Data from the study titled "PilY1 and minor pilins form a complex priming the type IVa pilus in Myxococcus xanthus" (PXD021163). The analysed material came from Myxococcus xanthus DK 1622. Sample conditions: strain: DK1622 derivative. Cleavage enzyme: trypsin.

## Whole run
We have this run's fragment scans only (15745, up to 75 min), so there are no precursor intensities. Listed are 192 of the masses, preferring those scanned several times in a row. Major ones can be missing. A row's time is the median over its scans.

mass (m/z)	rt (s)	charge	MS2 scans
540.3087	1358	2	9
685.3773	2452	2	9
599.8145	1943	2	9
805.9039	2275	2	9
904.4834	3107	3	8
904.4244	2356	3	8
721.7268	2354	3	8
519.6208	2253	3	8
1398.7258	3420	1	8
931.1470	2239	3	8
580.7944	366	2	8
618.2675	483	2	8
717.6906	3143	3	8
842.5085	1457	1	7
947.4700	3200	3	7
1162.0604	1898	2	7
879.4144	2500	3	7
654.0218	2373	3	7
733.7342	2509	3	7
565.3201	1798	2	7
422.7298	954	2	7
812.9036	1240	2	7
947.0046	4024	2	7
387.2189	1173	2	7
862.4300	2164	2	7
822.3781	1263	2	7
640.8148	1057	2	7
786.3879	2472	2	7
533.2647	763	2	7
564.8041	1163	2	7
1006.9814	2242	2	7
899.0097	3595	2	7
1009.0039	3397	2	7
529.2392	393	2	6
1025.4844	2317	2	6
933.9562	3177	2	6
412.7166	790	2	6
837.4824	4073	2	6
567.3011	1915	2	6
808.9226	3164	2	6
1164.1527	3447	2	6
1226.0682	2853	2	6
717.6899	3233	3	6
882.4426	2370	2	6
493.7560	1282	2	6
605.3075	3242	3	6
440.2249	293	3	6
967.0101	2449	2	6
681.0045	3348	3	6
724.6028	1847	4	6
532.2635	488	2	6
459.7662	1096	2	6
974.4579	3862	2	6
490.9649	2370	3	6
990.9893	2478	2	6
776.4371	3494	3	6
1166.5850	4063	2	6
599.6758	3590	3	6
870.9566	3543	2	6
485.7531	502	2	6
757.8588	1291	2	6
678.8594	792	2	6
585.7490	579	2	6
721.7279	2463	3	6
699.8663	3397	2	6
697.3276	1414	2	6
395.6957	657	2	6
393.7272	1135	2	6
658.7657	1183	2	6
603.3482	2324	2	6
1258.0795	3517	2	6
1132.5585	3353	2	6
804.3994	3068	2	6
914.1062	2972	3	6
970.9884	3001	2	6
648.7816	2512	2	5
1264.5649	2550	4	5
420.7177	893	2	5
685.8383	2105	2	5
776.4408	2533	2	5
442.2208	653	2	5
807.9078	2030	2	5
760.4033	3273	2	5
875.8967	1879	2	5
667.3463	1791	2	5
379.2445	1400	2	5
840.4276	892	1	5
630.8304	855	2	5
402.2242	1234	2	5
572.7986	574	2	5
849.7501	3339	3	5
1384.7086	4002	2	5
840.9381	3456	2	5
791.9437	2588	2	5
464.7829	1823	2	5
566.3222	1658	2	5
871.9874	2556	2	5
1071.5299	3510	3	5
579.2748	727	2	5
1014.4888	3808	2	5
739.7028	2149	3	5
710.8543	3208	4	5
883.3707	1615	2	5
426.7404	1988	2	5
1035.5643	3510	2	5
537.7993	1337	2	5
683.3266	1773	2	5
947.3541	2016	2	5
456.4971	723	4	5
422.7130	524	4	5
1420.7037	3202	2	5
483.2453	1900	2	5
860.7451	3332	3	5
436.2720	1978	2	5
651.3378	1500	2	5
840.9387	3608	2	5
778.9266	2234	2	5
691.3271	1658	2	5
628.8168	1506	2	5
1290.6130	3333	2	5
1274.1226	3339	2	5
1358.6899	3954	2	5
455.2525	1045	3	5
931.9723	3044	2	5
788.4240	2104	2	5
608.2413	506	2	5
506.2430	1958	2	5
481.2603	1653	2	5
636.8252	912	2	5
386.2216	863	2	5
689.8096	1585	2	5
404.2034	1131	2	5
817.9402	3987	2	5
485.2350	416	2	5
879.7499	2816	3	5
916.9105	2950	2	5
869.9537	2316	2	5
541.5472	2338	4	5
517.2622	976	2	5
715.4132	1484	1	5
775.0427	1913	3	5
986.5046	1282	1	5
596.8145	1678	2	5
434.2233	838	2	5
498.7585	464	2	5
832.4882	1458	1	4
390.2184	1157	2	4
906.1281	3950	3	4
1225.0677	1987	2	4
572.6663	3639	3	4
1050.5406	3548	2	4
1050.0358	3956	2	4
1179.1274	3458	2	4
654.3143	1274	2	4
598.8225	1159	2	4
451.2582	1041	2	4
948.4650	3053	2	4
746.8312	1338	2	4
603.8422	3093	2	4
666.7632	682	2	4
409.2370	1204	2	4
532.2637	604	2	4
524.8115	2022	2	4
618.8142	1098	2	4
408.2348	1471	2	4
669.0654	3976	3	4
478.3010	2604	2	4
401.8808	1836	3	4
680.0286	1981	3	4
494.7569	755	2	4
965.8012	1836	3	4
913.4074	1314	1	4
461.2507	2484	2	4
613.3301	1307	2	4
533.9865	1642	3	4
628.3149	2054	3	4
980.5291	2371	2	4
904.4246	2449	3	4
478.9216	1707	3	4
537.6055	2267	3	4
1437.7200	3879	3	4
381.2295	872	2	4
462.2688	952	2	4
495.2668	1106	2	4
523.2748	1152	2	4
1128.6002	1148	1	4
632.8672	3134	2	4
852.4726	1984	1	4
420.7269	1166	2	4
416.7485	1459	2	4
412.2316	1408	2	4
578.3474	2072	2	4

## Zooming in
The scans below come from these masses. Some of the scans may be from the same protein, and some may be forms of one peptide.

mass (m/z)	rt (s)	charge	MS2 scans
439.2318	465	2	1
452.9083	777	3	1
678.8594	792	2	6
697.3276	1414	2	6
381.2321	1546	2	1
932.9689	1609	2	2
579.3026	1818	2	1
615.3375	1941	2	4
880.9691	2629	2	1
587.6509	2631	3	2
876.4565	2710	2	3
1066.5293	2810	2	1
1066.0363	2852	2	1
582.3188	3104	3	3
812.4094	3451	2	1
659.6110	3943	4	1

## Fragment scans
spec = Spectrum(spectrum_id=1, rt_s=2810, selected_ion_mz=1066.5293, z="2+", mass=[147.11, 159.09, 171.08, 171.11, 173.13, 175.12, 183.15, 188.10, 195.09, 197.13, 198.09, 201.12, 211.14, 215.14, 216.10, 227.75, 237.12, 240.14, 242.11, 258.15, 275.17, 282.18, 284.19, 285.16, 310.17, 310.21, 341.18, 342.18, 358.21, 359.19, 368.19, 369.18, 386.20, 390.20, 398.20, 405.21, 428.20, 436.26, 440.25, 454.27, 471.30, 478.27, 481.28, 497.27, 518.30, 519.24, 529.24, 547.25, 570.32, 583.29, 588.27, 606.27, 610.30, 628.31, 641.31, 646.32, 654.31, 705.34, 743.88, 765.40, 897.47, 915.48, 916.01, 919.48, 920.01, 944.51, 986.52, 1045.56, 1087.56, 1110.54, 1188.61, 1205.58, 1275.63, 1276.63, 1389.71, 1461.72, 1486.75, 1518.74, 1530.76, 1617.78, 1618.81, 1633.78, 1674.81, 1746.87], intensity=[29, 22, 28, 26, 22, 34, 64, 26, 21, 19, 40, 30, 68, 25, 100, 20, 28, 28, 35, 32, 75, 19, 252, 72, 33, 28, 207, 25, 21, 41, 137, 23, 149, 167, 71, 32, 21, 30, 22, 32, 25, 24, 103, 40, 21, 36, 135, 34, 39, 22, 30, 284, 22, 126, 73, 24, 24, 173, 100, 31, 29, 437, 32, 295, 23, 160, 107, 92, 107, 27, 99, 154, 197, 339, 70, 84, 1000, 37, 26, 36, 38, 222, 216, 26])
Peptide call: GLNTLDGWSTTAPIVSEN(deam)GAK - 0.99
From: Lipoprotein (MXAN_7039, Q1CWS1)
Assignments: {"147.11": "y1+", "159.09": "Imm-W", "171.11": "b2+", "201.12": "y2-NH3+", "258.15": "y3-NH3+", "275.17": "y3+", "282.18": "internal API", "285.16": "b3+", "310.21": "internal PIV", "358.21": "a4+", "368.19": "b4-H2O+", "369.18": "b4-NH3+", "386.20": "b4+", "390.20": "y4+", "481.28": "b5-H2O+", "519.24": "y5+", "588.27": "y6-H2O+", "606.27": "y6+", "641.31": "internal PIVSEN(deam)", "654.31": "b7-NH3+", "705.34": "y7+", "897.47": "y9-H2O+", "915.48": "y9+", "986.52": "y10+", "1087.56": "y11+", "1188.61": "y12+", "1275.63": "y13+", "1461.72": "y14+", "1518.74": "y15+", "1633.78": "y16+", "1746.87": "y17+"}

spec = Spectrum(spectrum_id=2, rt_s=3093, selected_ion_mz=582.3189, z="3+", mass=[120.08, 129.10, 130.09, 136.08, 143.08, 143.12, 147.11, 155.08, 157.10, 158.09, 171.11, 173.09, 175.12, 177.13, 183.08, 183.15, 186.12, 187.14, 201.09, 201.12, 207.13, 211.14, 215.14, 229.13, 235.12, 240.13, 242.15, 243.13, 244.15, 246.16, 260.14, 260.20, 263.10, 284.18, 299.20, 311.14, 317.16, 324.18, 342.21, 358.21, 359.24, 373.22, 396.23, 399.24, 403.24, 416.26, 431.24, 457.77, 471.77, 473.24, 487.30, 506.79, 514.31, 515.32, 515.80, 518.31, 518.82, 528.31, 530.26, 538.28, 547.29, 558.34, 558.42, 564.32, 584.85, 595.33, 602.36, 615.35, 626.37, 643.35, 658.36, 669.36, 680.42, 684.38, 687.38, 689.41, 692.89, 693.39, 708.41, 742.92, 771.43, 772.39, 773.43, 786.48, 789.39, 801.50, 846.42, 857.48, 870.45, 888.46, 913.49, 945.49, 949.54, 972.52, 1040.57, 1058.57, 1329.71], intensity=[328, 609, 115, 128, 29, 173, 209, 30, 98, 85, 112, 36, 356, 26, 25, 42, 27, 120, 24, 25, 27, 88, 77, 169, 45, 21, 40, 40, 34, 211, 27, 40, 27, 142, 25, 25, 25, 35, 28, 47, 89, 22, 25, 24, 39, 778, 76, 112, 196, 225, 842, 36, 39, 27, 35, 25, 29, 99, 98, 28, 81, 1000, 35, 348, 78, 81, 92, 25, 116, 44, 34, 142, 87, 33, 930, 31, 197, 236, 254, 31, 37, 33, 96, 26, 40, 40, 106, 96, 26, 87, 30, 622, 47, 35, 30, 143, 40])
Peptide call: VGMKPLFDGLEAAGIAR - 0.99
From: Lipoprotein (MXAN_7039, Q1CWS1)
Assignments: {"120.08": "Imm-F", "129.10": "a2+", "143.08": "internal AA", "143.12": "internal GL-CO", "157.10": "b2+", "158.09": "y1-NH3+", "171.11": "internal GL", "173.09": "internal EA-CO", "175.12": "y1+", "183.08": "internal EA-H2O", "183.15": "internal PL-CO", "201.09": "internal EA", "211.14": "internal PL", "215.14": "internal LE-CO", "229.13": "y2-NH3+", "242.15": "internal AGI", "243.13": "internal LE", "244.15": "y5++", "246.16": "y2+", "260.14": "a3+", "263.10": "internal FD", "317.16": "internal GMK", "342.21": "y3-NH3+", "358.21": "internal PLF", "359.24": "y3+", "399.24": "y4-NH3+", "416.26": "y4+", "473.24": "b9++", "487.30": "y5+", "530.26": "internal PLFDG", "558.34": "y6+", "626.37": "b6+", "643.35": "internal PLFDGL", "669.36": "y7-H2O+", "687.38": "y7+", "773.43": "b7+", "857.48": "y9+", "870.45": "b8-H2O+", "888.46": "b8+", "945.49": "b9+", "972.52": "y10+", "1040.57": "b10-H2O+", "1058.57": "b10+"}

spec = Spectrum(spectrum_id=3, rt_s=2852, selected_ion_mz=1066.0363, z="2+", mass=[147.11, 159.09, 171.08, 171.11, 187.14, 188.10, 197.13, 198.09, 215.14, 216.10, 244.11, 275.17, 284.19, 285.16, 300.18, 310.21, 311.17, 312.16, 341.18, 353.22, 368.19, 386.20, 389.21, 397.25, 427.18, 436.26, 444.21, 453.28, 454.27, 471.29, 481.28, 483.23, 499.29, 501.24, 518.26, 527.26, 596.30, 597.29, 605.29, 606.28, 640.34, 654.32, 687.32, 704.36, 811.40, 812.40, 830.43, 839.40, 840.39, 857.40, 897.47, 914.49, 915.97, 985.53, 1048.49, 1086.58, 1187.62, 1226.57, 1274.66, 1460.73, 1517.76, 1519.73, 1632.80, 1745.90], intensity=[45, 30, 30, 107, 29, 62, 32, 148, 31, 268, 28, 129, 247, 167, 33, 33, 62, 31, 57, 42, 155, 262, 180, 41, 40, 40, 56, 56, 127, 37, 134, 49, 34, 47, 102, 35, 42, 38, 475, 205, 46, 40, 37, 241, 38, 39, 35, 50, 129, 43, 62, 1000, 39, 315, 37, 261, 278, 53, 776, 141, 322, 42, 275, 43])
Relative to scan 1, the neutral mass is about 0.99 Da lighter. Shared peaks include that scan's b2+, b3+, b4+, y1+ and y3+. Moved by the same mass: that scan's y4+ to 389.21, y5+ to 518.26, y6+ to 605.29, y7+ to 704.36, y9+ to 914.49.
Peptide call: GLNTLDGWSTTAPIVSENGAK - 0.99
From: Lipoprotein (MXAN_7039, Q1CWS1)
Assignments: {"147.11": "y1+", "159.09": "Imm-W", "171.11": "b2+", "187.14": "internal TL-CO", "188.10": "internal NT-CO", "197.13": "internal TL-H2O", "198.09": "internal NT-H2O", "215.14": "internal TL", "216.10": "internal NT", "244.11": "internal GW", "275.17": "y3+", "285.16": "b3+", "310.21": "internal PIV", "368.19": "b4-H2O+", "386.20": "b4+", "389.21": "y4+", "397.25": "internal PIVS", "444.21": "internal NTLD", "471.29": "a5+", "481.28": "b5-H2O+", "499.29": "b5+", "501.24": "y5-NH3+", "518.26": "y5+", "596.30": "b6-H2O+", "597.29": "b6-NH3+", "605.29": "y6+", "654.32": "b7-NH3+", "704.36": "y7+", "839.40": "b8-H2O+", "840.39": "b8-NH3+", "897.47": "y9-NH3+", "914.49": "y9+", "985.53": "y10+", "1086.58": "y11+", "1187.62": "y12+", "1274.66": "y13+", "1460.73": "y14+", "1517.76": "y15+", "1632.80": "y16+"}

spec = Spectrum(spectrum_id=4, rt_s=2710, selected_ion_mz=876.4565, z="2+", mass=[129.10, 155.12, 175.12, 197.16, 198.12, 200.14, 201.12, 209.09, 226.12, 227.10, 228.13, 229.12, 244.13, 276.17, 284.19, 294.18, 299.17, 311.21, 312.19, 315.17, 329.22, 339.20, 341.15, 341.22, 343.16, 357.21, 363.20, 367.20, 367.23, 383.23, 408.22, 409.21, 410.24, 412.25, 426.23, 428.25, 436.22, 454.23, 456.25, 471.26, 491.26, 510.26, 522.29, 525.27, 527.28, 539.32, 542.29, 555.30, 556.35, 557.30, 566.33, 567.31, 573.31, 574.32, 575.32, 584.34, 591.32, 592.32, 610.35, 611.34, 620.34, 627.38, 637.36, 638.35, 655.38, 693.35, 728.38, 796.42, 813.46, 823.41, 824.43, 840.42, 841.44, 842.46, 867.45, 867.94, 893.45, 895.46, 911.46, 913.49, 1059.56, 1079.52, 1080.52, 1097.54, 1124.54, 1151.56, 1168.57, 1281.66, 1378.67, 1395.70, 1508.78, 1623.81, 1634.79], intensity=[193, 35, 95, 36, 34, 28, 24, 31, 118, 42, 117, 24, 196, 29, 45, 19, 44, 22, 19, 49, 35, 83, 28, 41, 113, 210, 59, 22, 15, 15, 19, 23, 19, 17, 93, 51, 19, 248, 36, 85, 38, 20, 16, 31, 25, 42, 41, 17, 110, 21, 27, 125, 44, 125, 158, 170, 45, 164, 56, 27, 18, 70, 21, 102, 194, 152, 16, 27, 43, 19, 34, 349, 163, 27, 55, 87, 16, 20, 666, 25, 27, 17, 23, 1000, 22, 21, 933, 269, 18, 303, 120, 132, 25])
Peptide call: KDINLAWAFTTQSTR - 0.99
From: Lipoprotein (MXAN_7039, Q1CWS1)
Assignments: {"175.12": "y1+", "200.14": "internal IN-CO", "201.12": "internal DI-CO", "226.12": "b2-H2O+", "227.10": "b2-NH3+", "228.13": "internal IN", "229.12": "internal DI", "244.13": "b2+", "276.17": "y2+", "299.17": "internal NLA", "329.22": "a3+", "339.20": "b3-H2O+", "341.22": "internal INL", "343.16": "internal DIN", "357.21": "b3+", "363.20": "y3+", "412.25": "internal INLA", "454.23": "b4-NH3+", "456.25": "internal DINL", "471.26": "b4+", "491.26": "y4+", "566.33": "b5-H2O+", "567.31": "b5-NH3+", "584.34": "b5+", "627.38": "a6+", "637.36": "b6-H2O+", "638.35": "b6-NH3+", "655.38": "b6+", "693.35": "y6+", "824.43": "b7-NH3+", "840.42": "y7+", "867.45": "p-H2O++", "867.94": "p-NH3++", "893.45": "y8-H2O+", "895.46": "b8-NH3+", "911.46": "y8+", "1059.56": "b9+", "1079.52": "y9-H2O+", "1080.52": "y9-NH3+", "1097.54": "y9+", "1168.57": "y10+", "1281.66": "y11+", "1378.67": "y12-NH3+", "1395.70": "y12+", "1508.78": "y13+", "1623.81": "y14+"}

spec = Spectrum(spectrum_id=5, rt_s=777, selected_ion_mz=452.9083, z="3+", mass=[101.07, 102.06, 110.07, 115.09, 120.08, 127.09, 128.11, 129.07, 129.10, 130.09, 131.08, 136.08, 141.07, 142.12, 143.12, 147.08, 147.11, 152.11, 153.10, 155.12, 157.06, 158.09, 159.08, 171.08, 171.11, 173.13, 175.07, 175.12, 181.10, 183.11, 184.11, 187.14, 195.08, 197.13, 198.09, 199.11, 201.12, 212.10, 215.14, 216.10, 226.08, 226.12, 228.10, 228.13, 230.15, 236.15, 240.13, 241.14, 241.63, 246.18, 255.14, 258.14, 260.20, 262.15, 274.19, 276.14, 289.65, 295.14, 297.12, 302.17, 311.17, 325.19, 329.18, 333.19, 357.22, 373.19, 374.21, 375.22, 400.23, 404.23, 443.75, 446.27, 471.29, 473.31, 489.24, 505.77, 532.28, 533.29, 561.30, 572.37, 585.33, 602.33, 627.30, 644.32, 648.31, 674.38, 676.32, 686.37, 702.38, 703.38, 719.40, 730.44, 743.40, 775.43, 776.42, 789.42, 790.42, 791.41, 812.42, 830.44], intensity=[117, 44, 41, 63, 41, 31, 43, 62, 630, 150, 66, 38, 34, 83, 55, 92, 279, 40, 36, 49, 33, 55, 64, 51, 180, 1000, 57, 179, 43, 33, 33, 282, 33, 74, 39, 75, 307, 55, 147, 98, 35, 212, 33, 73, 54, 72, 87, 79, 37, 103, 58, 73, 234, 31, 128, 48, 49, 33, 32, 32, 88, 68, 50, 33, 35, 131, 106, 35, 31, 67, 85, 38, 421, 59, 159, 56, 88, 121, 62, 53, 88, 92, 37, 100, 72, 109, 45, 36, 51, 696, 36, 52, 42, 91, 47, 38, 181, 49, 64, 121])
Peptide call: LTNPTSGTNPQVK - 0.99
From: Lipoprotein (MXAN_7039, Q1CWS1)
Assignments: {"101.07": "Imm-Q", "129.10": "y1-H2O+", "130.09": "y1-NH3+", "147.11": "y1+", "187.14": "a2+", "197.13": "b2-H2O+", "215.14": "b2+", "236.15": "y4++", "246.18": "y2+", "311.17": "b3-H2O+", "325.19": "internal PQV", "329.18": "b3+", "357.22": "y3-NH3+", "471.29": "y4+", "505.77": "y10-H2O++", "585.33": "y5+", "743.40": "y7+", "812.42": "y8-H2O+", "830.44": "y8+"}

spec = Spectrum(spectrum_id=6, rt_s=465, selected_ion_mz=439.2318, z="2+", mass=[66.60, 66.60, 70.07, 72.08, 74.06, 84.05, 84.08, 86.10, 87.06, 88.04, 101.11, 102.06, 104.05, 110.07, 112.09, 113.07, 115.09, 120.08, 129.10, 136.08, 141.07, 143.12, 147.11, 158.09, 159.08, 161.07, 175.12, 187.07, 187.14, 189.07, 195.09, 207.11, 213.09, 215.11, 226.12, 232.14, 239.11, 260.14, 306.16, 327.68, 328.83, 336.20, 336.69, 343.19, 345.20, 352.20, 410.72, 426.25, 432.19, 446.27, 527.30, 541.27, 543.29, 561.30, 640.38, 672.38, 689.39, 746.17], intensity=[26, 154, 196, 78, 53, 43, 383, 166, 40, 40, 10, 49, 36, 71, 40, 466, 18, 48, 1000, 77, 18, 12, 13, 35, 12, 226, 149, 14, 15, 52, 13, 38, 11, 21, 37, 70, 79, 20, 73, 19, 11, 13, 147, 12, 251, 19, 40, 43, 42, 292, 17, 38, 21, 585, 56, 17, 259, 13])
Peptide call: GMKDTLGR - 0.99
From: Lipoprotein (MXAN_7039, Q1CWS1)
Assignments: {"74.06": "Imm-T", "84.08": "Imm-K-NH3", "86.10": "Imm-L/I", "88.04": "Imm-D", "101.11": "Imm-K", "104.05": "Imm-M", "112.09": "Imm-R-NH3", "158.09": "y1-NH3+", "161.07": "a2+", "175.12": "y1+", "189.07": "b2+", "215.11": "y2-NH3+", "232.14": "y2+", "260.14": "internal MK", "336.20": "y6-H2O++", "336.69": "y6-NH3++", "345.20": "y6++", "410.72": "y7++", "432.19": "b4+", "446.27": "y4+", "543.29": "y5-H2O+", "561.30": "y5+", "689.39": "y6+"}

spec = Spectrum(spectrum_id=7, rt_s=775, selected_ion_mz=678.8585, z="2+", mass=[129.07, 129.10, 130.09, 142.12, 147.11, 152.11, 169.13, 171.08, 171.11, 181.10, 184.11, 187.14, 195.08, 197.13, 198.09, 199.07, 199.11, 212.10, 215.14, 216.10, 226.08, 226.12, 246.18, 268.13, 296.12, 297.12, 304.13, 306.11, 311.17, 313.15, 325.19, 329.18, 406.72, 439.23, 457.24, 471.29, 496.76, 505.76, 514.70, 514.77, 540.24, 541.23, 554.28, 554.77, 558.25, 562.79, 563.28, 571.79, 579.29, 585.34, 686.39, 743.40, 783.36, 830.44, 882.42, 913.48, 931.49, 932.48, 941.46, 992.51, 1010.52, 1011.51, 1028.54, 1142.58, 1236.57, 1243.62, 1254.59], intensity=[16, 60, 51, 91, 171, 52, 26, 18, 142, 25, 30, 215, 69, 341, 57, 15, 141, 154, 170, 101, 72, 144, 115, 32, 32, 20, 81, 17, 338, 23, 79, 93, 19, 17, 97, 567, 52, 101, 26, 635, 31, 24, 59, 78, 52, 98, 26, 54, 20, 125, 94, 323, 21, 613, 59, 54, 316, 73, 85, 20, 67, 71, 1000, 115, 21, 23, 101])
Same neutral mass as scan 5, in a different charge state and at about the same time. The peaks in common include that scan's b2+, b3+, y1+, y2+, y4+, y5+, y7+ and y8+.
Peptide call: LTNPTSGTNPQVK - 0.99
From: Lipoprotein (MXAN_7039, Q1CWS1)
Assignments: {"129.10": "y1-H2O+", "130.09": "y1-NH3+", "147.11": "y1+", "171.11": "internal PT-CO", "181.10": "internal PT-H2O", "184.11": "internal NP-CO", "187.14": "a2+", "197.13": "b2-H2O+", "198.09": "internal TN-H2O", "199.11": "internal PT", "212.10": "internal NP", "215.14": "b2+", "216.10": "internal TN", "226.12": "internal PQ", "246.18": "y2+", "311.17": "b3-H2O+", "313.15": "internal TNP", "325.19": "internal PQV", "329.18": "b3+", "406.72": "y8-H2O++", "439.23": "internal NPQV", "457.24": "y9-H2O++", "471.29": "y4+", "505.76": "y10-H2O++", "514.77": "y10++", "558.25": "internal PTSGTN", "562.79": "y11-H2O++", "563.28": "y11-NH3++", "571.79": "y11++", "585.34": "y5+", "686.39": "y6+", "743.40": "y7+", "830.44": "y8+", "913.48": "y9-H2O+", "931.49": "y9+", "1011.51": "y10-NH3+", "1028.54": "y10+", "1142.58": "y11+", "1243.62": "y12+"}

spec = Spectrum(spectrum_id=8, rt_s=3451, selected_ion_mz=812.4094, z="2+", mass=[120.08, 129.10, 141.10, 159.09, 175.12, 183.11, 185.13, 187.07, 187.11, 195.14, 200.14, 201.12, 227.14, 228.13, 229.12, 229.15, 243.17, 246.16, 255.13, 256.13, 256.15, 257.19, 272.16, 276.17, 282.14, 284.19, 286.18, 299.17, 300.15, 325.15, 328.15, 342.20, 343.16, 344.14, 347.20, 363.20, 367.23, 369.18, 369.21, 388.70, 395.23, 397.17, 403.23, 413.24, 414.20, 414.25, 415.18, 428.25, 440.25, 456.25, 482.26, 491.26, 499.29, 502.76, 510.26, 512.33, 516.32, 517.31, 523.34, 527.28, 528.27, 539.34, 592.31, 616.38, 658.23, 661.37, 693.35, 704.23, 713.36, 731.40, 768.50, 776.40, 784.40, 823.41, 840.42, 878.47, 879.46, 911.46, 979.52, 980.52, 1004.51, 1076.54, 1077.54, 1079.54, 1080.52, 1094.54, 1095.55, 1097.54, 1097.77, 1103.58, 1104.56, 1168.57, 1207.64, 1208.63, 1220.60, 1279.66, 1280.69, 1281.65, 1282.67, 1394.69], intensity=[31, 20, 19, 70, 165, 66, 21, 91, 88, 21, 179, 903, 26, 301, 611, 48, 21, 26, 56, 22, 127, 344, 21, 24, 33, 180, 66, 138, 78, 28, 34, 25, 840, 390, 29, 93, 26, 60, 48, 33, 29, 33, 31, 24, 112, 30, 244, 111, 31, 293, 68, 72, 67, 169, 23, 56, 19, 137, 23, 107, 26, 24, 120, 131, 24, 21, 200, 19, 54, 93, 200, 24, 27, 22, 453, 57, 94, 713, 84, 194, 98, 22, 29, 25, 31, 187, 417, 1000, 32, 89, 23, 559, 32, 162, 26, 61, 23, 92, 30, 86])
Relative to scan 4, this peptide measures about 128.09 Da lighter. Recurring here: that scan's y2+, y3+, y4+, y6+, y7+, y8+, y9+ and y10+. Moved by the same mass: that scan's b3+ to 229.12 (b2+ here), b4+ to 343.16 (b3+ here), b5+ to 456.25 (b4+ here), b6+ to 527.28 (b5+ here).
Peptide call: DINLAWAFTTQSTR - 0.99
From: Lipoprotein (MXAN_7039, Q1CWS1)
Assignments: {"120.08": "Imm-F", "159.09": "Imm-W", "175.12": "y1+", "185.13": "internal LA", "200.14": "internal IN-CO", "201.12": "a2+", "228.13": "internal IN", "229.12": "b2+", "276.17": "y2+", "299.17": "internal NLA", "325.15": "b3-H2O+", "343.16": "b3+", "363.20": "y3+", "428.25": "a4+", "456.25": "b4+", "491.26": "y4+", "499.29": "a5+", "510.26": "b5-NH3+", "527.28": "b5+", "592.31": "y5+", "693.35": "y6+", "713.36": "b6+", "784.40": "b7+", "840.42": "y7+", "911.46": "y8+", "1079.54": "y9-H2O+", "1080.52": "y9-NH3+", "1097.54": "y9+", "1168.57": "y10+"}

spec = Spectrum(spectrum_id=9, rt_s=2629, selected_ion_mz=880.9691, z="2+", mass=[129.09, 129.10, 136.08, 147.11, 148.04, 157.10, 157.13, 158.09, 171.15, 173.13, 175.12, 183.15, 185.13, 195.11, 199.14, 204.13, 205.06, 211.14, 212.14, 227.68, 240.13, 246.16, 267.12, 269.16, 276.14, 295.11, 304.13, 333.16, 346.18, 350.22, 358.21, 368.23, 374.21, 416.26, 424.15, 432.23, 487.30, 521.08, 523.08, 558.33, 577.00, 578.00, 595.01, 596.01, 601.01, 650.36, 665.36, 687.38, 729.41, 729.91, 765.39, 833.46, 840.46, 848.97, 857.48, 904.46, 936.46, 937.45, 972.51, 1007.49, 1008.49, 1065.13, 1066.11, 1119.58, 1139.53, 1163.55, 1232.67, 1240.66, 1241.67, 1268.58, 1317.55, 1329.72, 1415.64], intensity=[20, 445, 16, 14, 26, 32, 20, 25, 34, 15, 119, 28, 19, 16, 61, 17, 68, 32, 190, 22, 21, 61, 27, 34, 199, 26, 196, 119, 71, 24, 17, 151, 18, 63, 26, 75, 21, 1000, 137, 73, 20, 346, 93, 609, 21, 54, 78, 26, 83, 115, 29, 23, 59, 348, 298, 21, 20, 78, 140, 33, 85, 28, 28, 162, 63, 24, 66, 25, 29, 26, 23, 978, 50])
Against scan 2, the neutral mass is about 15.99 Da heavier. Shared peaks include that scan's y1+, y2+, y4+, y5+, y6+, y7+, y9+ and y10+. Moved by the same mass: that scan's b8+ to 904.46.
Peptide call: VGM(ox)KPLFDGLEAAGIAR - 0.99
From: Lipoprotein (MXAN_7039, Q1CWS1)
Assignments: {"129.10": "a2+", "157.10": "b2+", "157.13": "internal IA-CO", "158.09": "y1-NH3+", "175.12": "y1+", "183.15": "internal PL-CO", "185.13": "internal IA", "205.06": "internal GM(ox)", "211.14": "internal PL", "240.13": "b3-CH4SO+", "246.16": "y2+", "276.14": "a3+", "304.13": "b3+", "333.16": "internal GM(ox)K", "358.21": "internal PLF", "368.23": "b4-CH4SO+", "416.26": "y4+", "432.23": "b4+", "487.30": "y5+", "558.33": "y6+", "665.36": "y13++", "687.38": "y7+", "729.41": "y14++", "729.91": "y14++ isotope", "840.46": "y9-NH3+", "848.97": "p-CH4SO++", "857.48": "y9+", "904.46": "b8+", "972.51": "y10+", "1119.58": "y11+", "1232.67": "y12+", "1329.72": "y13+"}

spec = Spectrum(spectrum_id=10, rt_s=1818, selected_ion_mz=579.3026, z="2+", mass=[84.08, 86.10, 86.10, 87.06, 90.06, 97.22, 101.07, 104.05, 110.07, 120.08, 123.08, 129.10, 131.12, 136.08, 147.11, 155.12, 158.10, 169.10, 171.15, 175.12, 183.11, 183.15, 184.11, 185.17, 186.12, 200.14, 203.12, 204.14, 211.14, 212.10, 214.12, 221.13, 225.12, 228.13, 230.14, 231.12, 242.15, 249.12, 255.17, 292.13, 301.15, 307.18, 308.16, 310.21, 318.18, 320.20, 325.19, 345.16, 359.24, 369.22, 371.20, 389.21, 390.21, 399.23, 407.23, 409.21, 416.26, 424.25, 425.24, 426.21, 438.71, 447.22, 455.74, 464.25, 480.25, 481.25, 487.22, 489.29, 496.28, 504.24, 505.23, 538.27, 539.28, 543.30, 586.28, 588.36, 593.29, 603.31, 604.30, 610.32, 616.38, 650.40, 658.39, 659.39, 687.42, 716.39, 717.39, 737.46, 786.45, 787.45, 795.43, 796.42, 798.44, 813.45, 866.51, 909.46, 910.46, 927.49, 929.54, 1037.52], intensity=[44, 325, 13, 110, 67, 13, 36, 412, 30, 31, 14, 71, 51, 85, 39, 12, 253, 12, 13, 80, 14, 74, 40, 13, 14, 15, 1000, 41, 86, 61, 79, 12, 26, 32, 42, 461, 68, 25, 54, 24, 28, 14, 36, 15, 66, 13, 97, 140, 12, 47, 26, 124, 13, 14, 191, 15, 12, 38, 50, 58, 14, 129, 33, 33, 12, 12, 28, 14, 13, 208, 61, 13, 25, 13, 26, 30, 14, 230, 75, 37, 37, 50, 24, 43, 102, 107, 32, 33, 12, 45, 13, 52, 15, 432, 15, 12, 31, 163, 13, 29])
Peptide call: MVNPLVDANGK - 0.99
From: Lipoprotein (MXAN_7039, Q1CWS1)
Assignments: {"84.08": "Imm-K-NH3", "86.10": "Imm-L/I", "87.06": "Imm-N", "104.05": "Imm-M", "129.10": "y1-H2O+", "147.11": "y1+", "183.15": "internal PL-CO", "184.11": "internal NP-CO", "186.12": "y2-H2O+", "203.12": "a2+", "204.14": "y2+", "211.14": "internal PL", "212.10": "internal NP", "214.12": "internal VN", "231.12": "b2+", "301.15": "y3-NH3+", "310.21": "internal PLV", "318.18": "y3+", "325.19": "internal NPL", "345.16": "b3+", "371.20": "y4-H2O+", "389.21": "y4+", "407.23": "y8++", "424.25": "internal VNPL", "425.24": "internal PLVD", "455.74": "y9-NH3++", "464.25": "y9++", "487.22": "y5-NH3+", "496.28": "internal PLVDA", "504.24": "y5+", "538.27": "b5-NH3+", "586.28": "y6-NH3+", "603.31": "y6+", "610.32": "internal PLVDAN", "716.39": "y7+", "795.43": "y8-H2O+", "796.42": "y8-NH3+", "813.45": "y8+", "910.46": "y9-NH3+", "927.49": "y9+"}

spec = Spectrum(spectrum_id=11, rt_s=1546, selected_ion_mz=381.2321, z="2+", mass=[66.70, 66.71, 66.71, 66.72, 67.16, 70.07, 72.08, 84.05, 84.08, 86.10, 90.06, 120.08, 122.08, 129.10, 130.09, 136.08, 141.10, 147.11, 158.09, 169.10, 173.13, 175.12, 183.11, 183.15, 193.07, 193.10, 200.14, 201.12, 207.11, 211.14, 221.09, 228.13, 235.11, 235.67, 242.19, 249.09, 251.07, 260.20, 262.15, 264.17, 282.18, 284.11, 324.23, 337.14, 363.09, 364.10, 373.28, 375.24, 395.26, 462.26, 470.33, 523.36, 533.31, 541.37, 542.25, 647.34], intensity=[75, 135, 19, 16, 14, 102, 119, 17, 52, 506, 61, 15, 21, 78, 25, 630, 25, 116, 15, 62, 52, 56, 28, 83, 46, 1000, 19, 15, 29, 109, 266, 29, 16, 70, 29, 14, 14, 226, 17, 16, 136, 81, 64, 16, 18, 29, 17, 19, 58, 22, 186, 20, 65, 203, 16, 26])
Peptide call: GYAPILK - 0.99
From: Lipoprotein (MXAN_7039, Q1CWS1)
Assignments: {"70.07": "Imm-P", "84.08": "Imm-K-NH3", "86.10": "Imm-L/I", "129.10": "y1-H2O+", "130.09": "y1-NH3+", "136.08": "Imm-Y", "141.10": "internal AP-CO", "147.11": "y1+", "169.10": "internal AP", "183.15": "internal PI-CO", "193.10": "a2+", "207.11": "internal YA-CO", "211.14": "internal PI", "221.09": "b2+", "235.11": "internal YA", "235.67": "y4++", "242.19": "y2-H2O+", "260.20": "y2+", "282.18": "internal API", "324.23": "internal PIL", "373.28": "y3+", "395.26": "internal APIL", "470.33": "y4+", "541.37": "y5+"}

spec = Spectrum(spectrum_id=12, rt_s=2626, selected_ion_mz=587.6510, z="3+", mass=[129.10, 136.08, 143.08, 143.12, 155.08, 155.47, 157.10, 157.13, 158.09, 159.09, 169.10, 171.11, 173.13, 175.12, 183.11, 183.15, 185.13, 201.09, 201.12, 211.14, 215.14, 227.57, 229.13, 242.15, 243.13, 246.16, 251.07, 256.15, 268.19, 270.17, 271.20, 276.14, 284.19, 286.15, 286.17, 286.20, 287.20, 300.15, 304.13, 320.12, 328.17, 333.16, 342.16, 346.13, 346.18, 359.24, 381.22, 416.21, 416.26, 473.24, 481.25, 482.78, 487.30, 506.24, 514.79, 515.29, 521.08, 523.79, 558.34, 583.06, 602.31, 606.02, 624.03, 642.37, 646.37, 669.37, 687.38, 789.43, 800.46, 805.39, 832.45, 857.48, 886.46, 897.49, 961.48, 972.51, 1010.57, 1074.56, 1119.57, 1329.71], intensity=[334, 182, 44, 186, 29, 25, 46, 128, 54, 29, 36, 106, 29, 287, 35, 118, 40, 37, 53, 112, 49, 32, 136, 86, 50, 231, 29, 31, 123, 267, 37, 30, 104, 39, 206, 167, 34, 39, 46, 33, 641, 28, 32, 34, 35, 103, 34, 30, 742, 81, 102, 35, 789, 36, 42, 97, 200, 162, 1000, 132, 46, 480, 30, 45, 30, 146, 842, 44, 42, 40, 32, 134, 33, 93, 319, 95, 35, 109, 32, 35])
The same neutral mass as scan 9, in a different charge state and at about the same time. Shared peaks include that scan's y4+, y5+, y6+, y7+, y9+, y10+, y11+ and y13+.
Peptide call: VGM(ox)KPLFDGLEAAGIAR - 0.99
From: Lipoprotein (MXAN_7039, Q1CWS1)
Assignments: {"129.10": "a2+", "143.08": "internal AA", "143.12": "internal GL-CO", "157.10": "b2+", "157.13": "internal IA-CO", "158.09": "y1-NH3+", "171.11": "internal GL", "175.12": "y1+", "183.15": "internal PL-CO", "185.13": "internal IA", "201.09": "internal EA", "211.14": "internal PL", "215.14": "internal LE-CO", "229.13": "y2-NH3+", "242.15": "internal AGI", "243.13": "internal LE", "246.16": "y2+", "276.14": "a3+", "300.15": "internal GLE", "304.13": "b3+", "320.12": "internal FDG", "333.16": "internal GM(ox)K", "359.24": "y3+", "416.26": "y4+", "473.24": "internal PLFD", "481.25": "b9++", "487.30": "y5+", "558.34": "y6+", "602.31": "b11++", "642.37": "b6+", "669.37": "y7-H2O+", "687.38": "y7+", "789.43": "b7+", "800.46": "y8+", "857.48": "y9+", "886.46": "b8-H2O+", "897.49": "b9-CH4SO+", "961.48": "b9+", "972.51": "y10+", "1010.57": "b10-CH4SO+", "1074.56": "b10+", "1119.57": "y11+", "1329.71": "y13+"}

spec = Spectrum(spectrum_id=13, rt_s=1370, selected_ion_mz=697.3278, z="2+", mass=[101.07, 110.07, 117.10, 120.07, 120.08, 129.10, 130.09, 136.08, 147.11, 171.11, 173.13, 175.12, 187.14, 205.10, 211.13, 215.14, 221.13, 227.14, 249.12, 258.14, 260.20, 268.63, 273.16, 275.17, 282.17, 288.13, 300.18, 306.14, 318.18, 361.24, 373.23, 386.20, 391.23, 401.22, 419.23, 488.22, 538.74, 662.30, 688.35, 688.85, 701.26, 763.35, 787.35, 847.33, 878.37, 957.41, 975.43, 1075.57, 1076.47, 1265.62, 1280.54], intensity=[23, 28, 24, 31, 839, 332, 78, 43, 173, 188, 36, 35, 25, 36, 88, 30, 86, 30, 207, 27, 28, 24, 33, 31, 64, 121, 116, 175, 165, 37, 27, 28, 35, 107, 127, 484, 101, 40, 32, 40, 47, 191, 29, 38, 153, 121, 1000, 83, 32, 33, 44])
Peptide call: IGFTPDTEEEQK - 0.99
From: Lipoprotein (MXAN_7039, Q1CWS1)
Assignments: {"101.07": "Imm-Q", "120.08": "Imm-F", "129.10": "y1-H2O+", "130.09": "y1-NH3+", "147.11": "y1+", "171.11": "b2+", "205.10": "internal GF", "221.13": "internal FT-CO", "249.12": "internal FT", "258.14": "y2-NH3+", "275.17": "y2+", "288.13": "internal GFT-H2O", "306.14": "internal GFT", "318.18": "b3+", "386.20": "y3-H2O+", "391.23": "a4+", "401.22": "b4-H2O+", "419.23": "b4+", "488.22": "y8++", "538.74": "y9++", "662.30": "y5+", "701.26": "internal PDTEEE", "763.35": "y6+", "878.37": "y7+", "957.41": "y8-H2O+", "975.43": "y8+", "1076.47": "y9+"}

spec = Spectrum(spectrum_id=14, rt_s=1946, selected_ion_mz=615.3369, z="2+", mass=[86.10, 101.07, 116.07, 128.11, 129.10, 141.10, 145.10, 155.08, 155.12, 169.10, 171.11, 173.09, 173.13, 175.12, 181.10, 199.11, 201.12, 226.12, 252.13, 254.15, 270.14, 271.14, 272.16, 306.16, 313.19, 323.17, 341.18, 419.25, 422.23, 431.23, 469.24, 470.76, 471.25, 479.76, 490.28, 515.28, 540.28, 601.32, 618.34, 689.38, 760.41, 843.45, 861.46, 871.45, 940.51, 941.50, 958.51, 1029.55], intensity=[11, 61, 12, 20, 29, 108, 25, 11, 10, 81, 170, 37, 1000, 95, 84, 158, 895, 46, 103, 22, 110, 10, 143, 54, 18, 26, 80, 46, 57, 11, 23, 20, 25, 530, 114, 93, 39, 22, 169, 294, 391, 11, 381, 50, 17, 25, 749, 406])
Peptide call: TVAPTAAQALMR - 0.99
From: Lipoprotein (MXAN_7039, Q1CWS1)
Assignments: {"86.10": "Imm-L/I", "101.07": "Imm-Q", "141.10": "internal AP-CO", "145.10": "internal TA-CO", "155.08": "internal TA-H2O", "169.10": "internal AP", "171.11": "internal VA", "173.09": "internal TA", "173.13": "a2+", "175.12": "y1+", "181.10": "internal PT-H2O", "199.11": "internal PT", "201.12": "b2+", "252.13": "internal APT-H2O", "254.15": "b3-H2O+", "270.14": "internal APT", "272.16": "b3+", "306.16": "y2+", "313.19": "internal QAL", "341.18": "internal APTA", "419.25": "y3+", "422.23": "y8-H2O++", "431.23": "y8++", "469.24": "internal PTAAQ", "470.76": "y9-H2O++", "479.76": "y9++", "490.28": "y4+", "515.28": "y10++", "540.28": "internal PTAAQA", "601.32": "y5-NH3+", "618.34": "y5+", "689.38": "y6+", "760.41": "y7+", "843.45": "y8-H2O+", "861.46": "y8+", "940.51": "y9-H2O+", "941.50": "y9-NH3+", "958.51": "y9+", "1029.55": "y10+"}

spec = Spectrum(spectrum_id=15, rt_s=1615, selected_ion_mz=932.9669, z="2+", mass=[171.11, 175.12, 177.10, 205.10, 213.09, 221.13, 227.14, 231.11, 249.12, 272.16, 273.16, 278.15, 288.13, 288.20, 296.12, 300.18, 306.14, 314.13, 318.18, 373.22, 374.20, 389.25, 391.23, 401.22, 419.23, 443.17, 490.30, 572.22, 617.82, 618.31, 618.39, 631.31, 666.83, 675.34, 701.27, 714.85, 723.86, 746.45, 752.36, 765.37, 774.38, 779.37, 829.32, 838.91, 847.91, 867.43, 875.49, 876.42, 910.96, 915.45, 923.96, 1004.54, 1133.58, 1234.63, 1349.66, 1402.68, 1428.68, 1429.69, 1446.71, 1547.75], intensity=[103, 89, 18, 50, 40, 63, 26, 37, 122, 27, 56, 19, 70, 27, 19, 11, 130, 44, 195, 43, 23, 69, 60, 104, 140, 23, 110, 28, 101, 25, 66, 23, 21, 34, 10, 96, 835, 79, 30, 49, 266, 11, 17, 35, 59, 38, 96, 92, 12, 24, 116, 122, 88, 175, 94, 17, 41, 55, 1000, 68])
Relative to scan 13, this peptide measures about 471.28 Da heavier. The peaks in common include that scan's b2+, b3+ and b4+. Moved by the same mass: that scan's y1+ to 618.39 (y5+ here), y2+ to 746.45 (y6+ here), y5+ to 1133.58 (y9+ here), y6+ to 1234.63 (y10+ here), y7+ to 1349.66 (y11+ here).
Peptide call: IGFTPDTEEEQKTTLR - 0.99
From: Lipoprotein (MXAN_7039, Q1CWS1)
Assignments: {"171.11": "b2+", "175.12": "y1+", "177.10": "internal GF-CO", "205.10": "internal GF", "213.09": "internal PD", "221.13": "internal FT-CO", "231.11": "internal FT-H2O", "249.12": "internal FT", "288.13": "internal GFT-H2O", "288.20": "y2+", "296.12": "internal TPD-H2O", "306.14": "internal GFT", "314.13": "internal TPD", "318.18": "b3+", "389.25": "y3+", "391.23": "a4+", "401.22": "b4-H2O+", "419.23": "b4+", "443.17": "internal PDTE", "490.30": "y4+", "572.22": "internal PDTEE", "617.82": "y10++", "618.39": "y5+", "631.31": "b6+", "675.34": "y11++", "701.27": "internal PDTEEE", "714.85": "y12-H2O++", "723.86": "y12++", "746.45": "y6+", "765.37": "y13-H2O++", "774.38": "y13++", "838.91": "y14-H2O++", "847.91": "y14++", "867.43": "y15-H2O++", "875.49": "y7+", "876.42": "y15++", "923.96": "p-H2O++", "1004.54": "y8+", "1133.58": "y9+", "1234.63": "y10+", "1349.66": "y11+", "1429.69": "y12-NH3+", "1446.71": "y12+", "1547.75": "y13+"}

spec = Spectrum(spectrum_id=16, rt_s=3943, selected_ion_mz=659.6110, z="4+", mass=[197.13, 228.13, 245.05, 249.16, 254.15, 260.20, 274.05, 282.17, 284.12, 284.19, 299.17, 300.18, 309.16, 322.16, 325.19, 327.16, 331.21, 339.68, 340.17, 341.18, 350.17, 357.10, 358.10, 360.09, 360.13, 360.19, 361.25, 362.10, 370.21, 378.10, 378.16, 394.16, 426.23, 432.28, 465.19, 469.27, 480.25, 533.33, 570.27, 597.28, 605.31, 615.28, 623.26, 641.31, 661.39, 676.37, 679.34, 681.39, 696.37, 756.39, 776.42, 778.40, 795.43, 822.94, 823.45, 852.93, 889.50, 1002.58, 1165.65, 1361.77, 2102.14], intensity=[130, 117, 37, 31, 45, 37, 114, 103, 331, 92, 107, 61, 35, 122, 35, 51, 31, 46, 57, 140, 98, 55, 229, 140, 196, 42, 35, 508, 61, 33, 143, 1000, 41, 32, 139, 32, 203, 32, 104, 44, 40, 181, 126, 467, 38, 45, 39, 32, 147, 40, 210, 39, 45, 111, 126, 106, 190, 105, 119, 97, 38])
Peptide call: LNAAPTQVPVPADPVYLLDQTATIK - 0.99
From: Lipoprotein (MXAN_7039, Q1CWS1)
Assignments: {"228.13": "b2+", "260.20": "y2+", "284.12": "internal PAD", "299.17": "b3+", "309.16": "internal PTQ-H2O", "325.19": "internal QVP", "327.16": "internal PTQ", "360.19": "internal PVY", "361.25": "y3+", "370.21": "b4+", "426.23": "internal PTQV", "432.28": "y4+", "480.25": "internal PVPAD", "533.33": "y5+", "661.39": "y6+", "679.34": "b7-NH3+", "681.39": "y12++", "696.37": "b7+", "776.42": "y7+", "778.40": "b8-NH3+", "795.43": "b8+", "822.94": "y15++", "823.45": "y15++ isotope", "889.50": "y8+", "1002.58": "y9+", "1165.65": "y10+", "1361.77": "y12+"}

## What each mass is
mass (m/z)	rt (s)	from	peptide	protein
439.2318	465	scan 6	GMKDTLGR	Lipoprotein (Q1CWS1)
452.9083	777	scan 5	LTNPTSGTNPQVK	Lipoprotein (Q1CWS1)
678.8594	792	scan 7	LTNPTSGTNPQVK	Lipoprotein (Q1CWS1)
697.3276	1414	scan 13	IGFTPDTEEEQK	Lipoprotein (Q1CWS1)
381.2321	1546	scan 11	GYAPILK	Lipoprotein (Q1CWS1)
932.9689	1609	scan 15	IGFTPDTEEEQKTTLR	Lipoprotein (Q1CWS1)
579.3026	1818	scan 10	MVNPLVDANGK	Lipoprotein (Q1CWS1)
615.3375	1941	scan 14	TVAPTAAQALMR	Lipoprotein (Q1CWS1)
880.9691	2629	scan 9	VGM(ox)KPLFDGLEAAGIAR	Lipoprotein (Q1CWS1)
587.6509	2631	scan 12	VGM(ox)KPLFDGLEAAGIAR	Lipoprotein (Q1CWS1)
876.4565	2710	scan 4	KDINLAWAFTTQSTR	Lipoprotein (Q1CWS1)
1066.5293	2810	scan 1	GLNTLDGWSTTAPIVSEN(deam)GAK	Lipoprotein (Q1CWS1)
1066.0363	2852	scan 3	GLNTLDGWSTTAPIVSENGAK	Lipoprotein (Q1CWS1)
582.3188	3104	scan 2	VGMKPLFDGLEAAGIAR	Lipoprotein (Q1CWS1)
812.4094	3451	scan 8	DINLAWAFTTQSTR	Lipoprotein (Q1CWS1)
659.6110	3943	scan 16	LNAAPTQVPVPADPVYLLDQTATIK	Lipoprotein (Q1CWS1)

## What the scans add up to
- Scans 1, 2, 3, 4, 5, 6, 7, 8, 9, 10, 11, 12, 13, 14, 15 and 16: 12 peptides of Lipoprotein (MXAN_7039, Q1CWS1). These scans cover residues 253-259, 327-347, 366-381, 385-397, 440-470, 489-520 and 526-550 of its 1015 residues.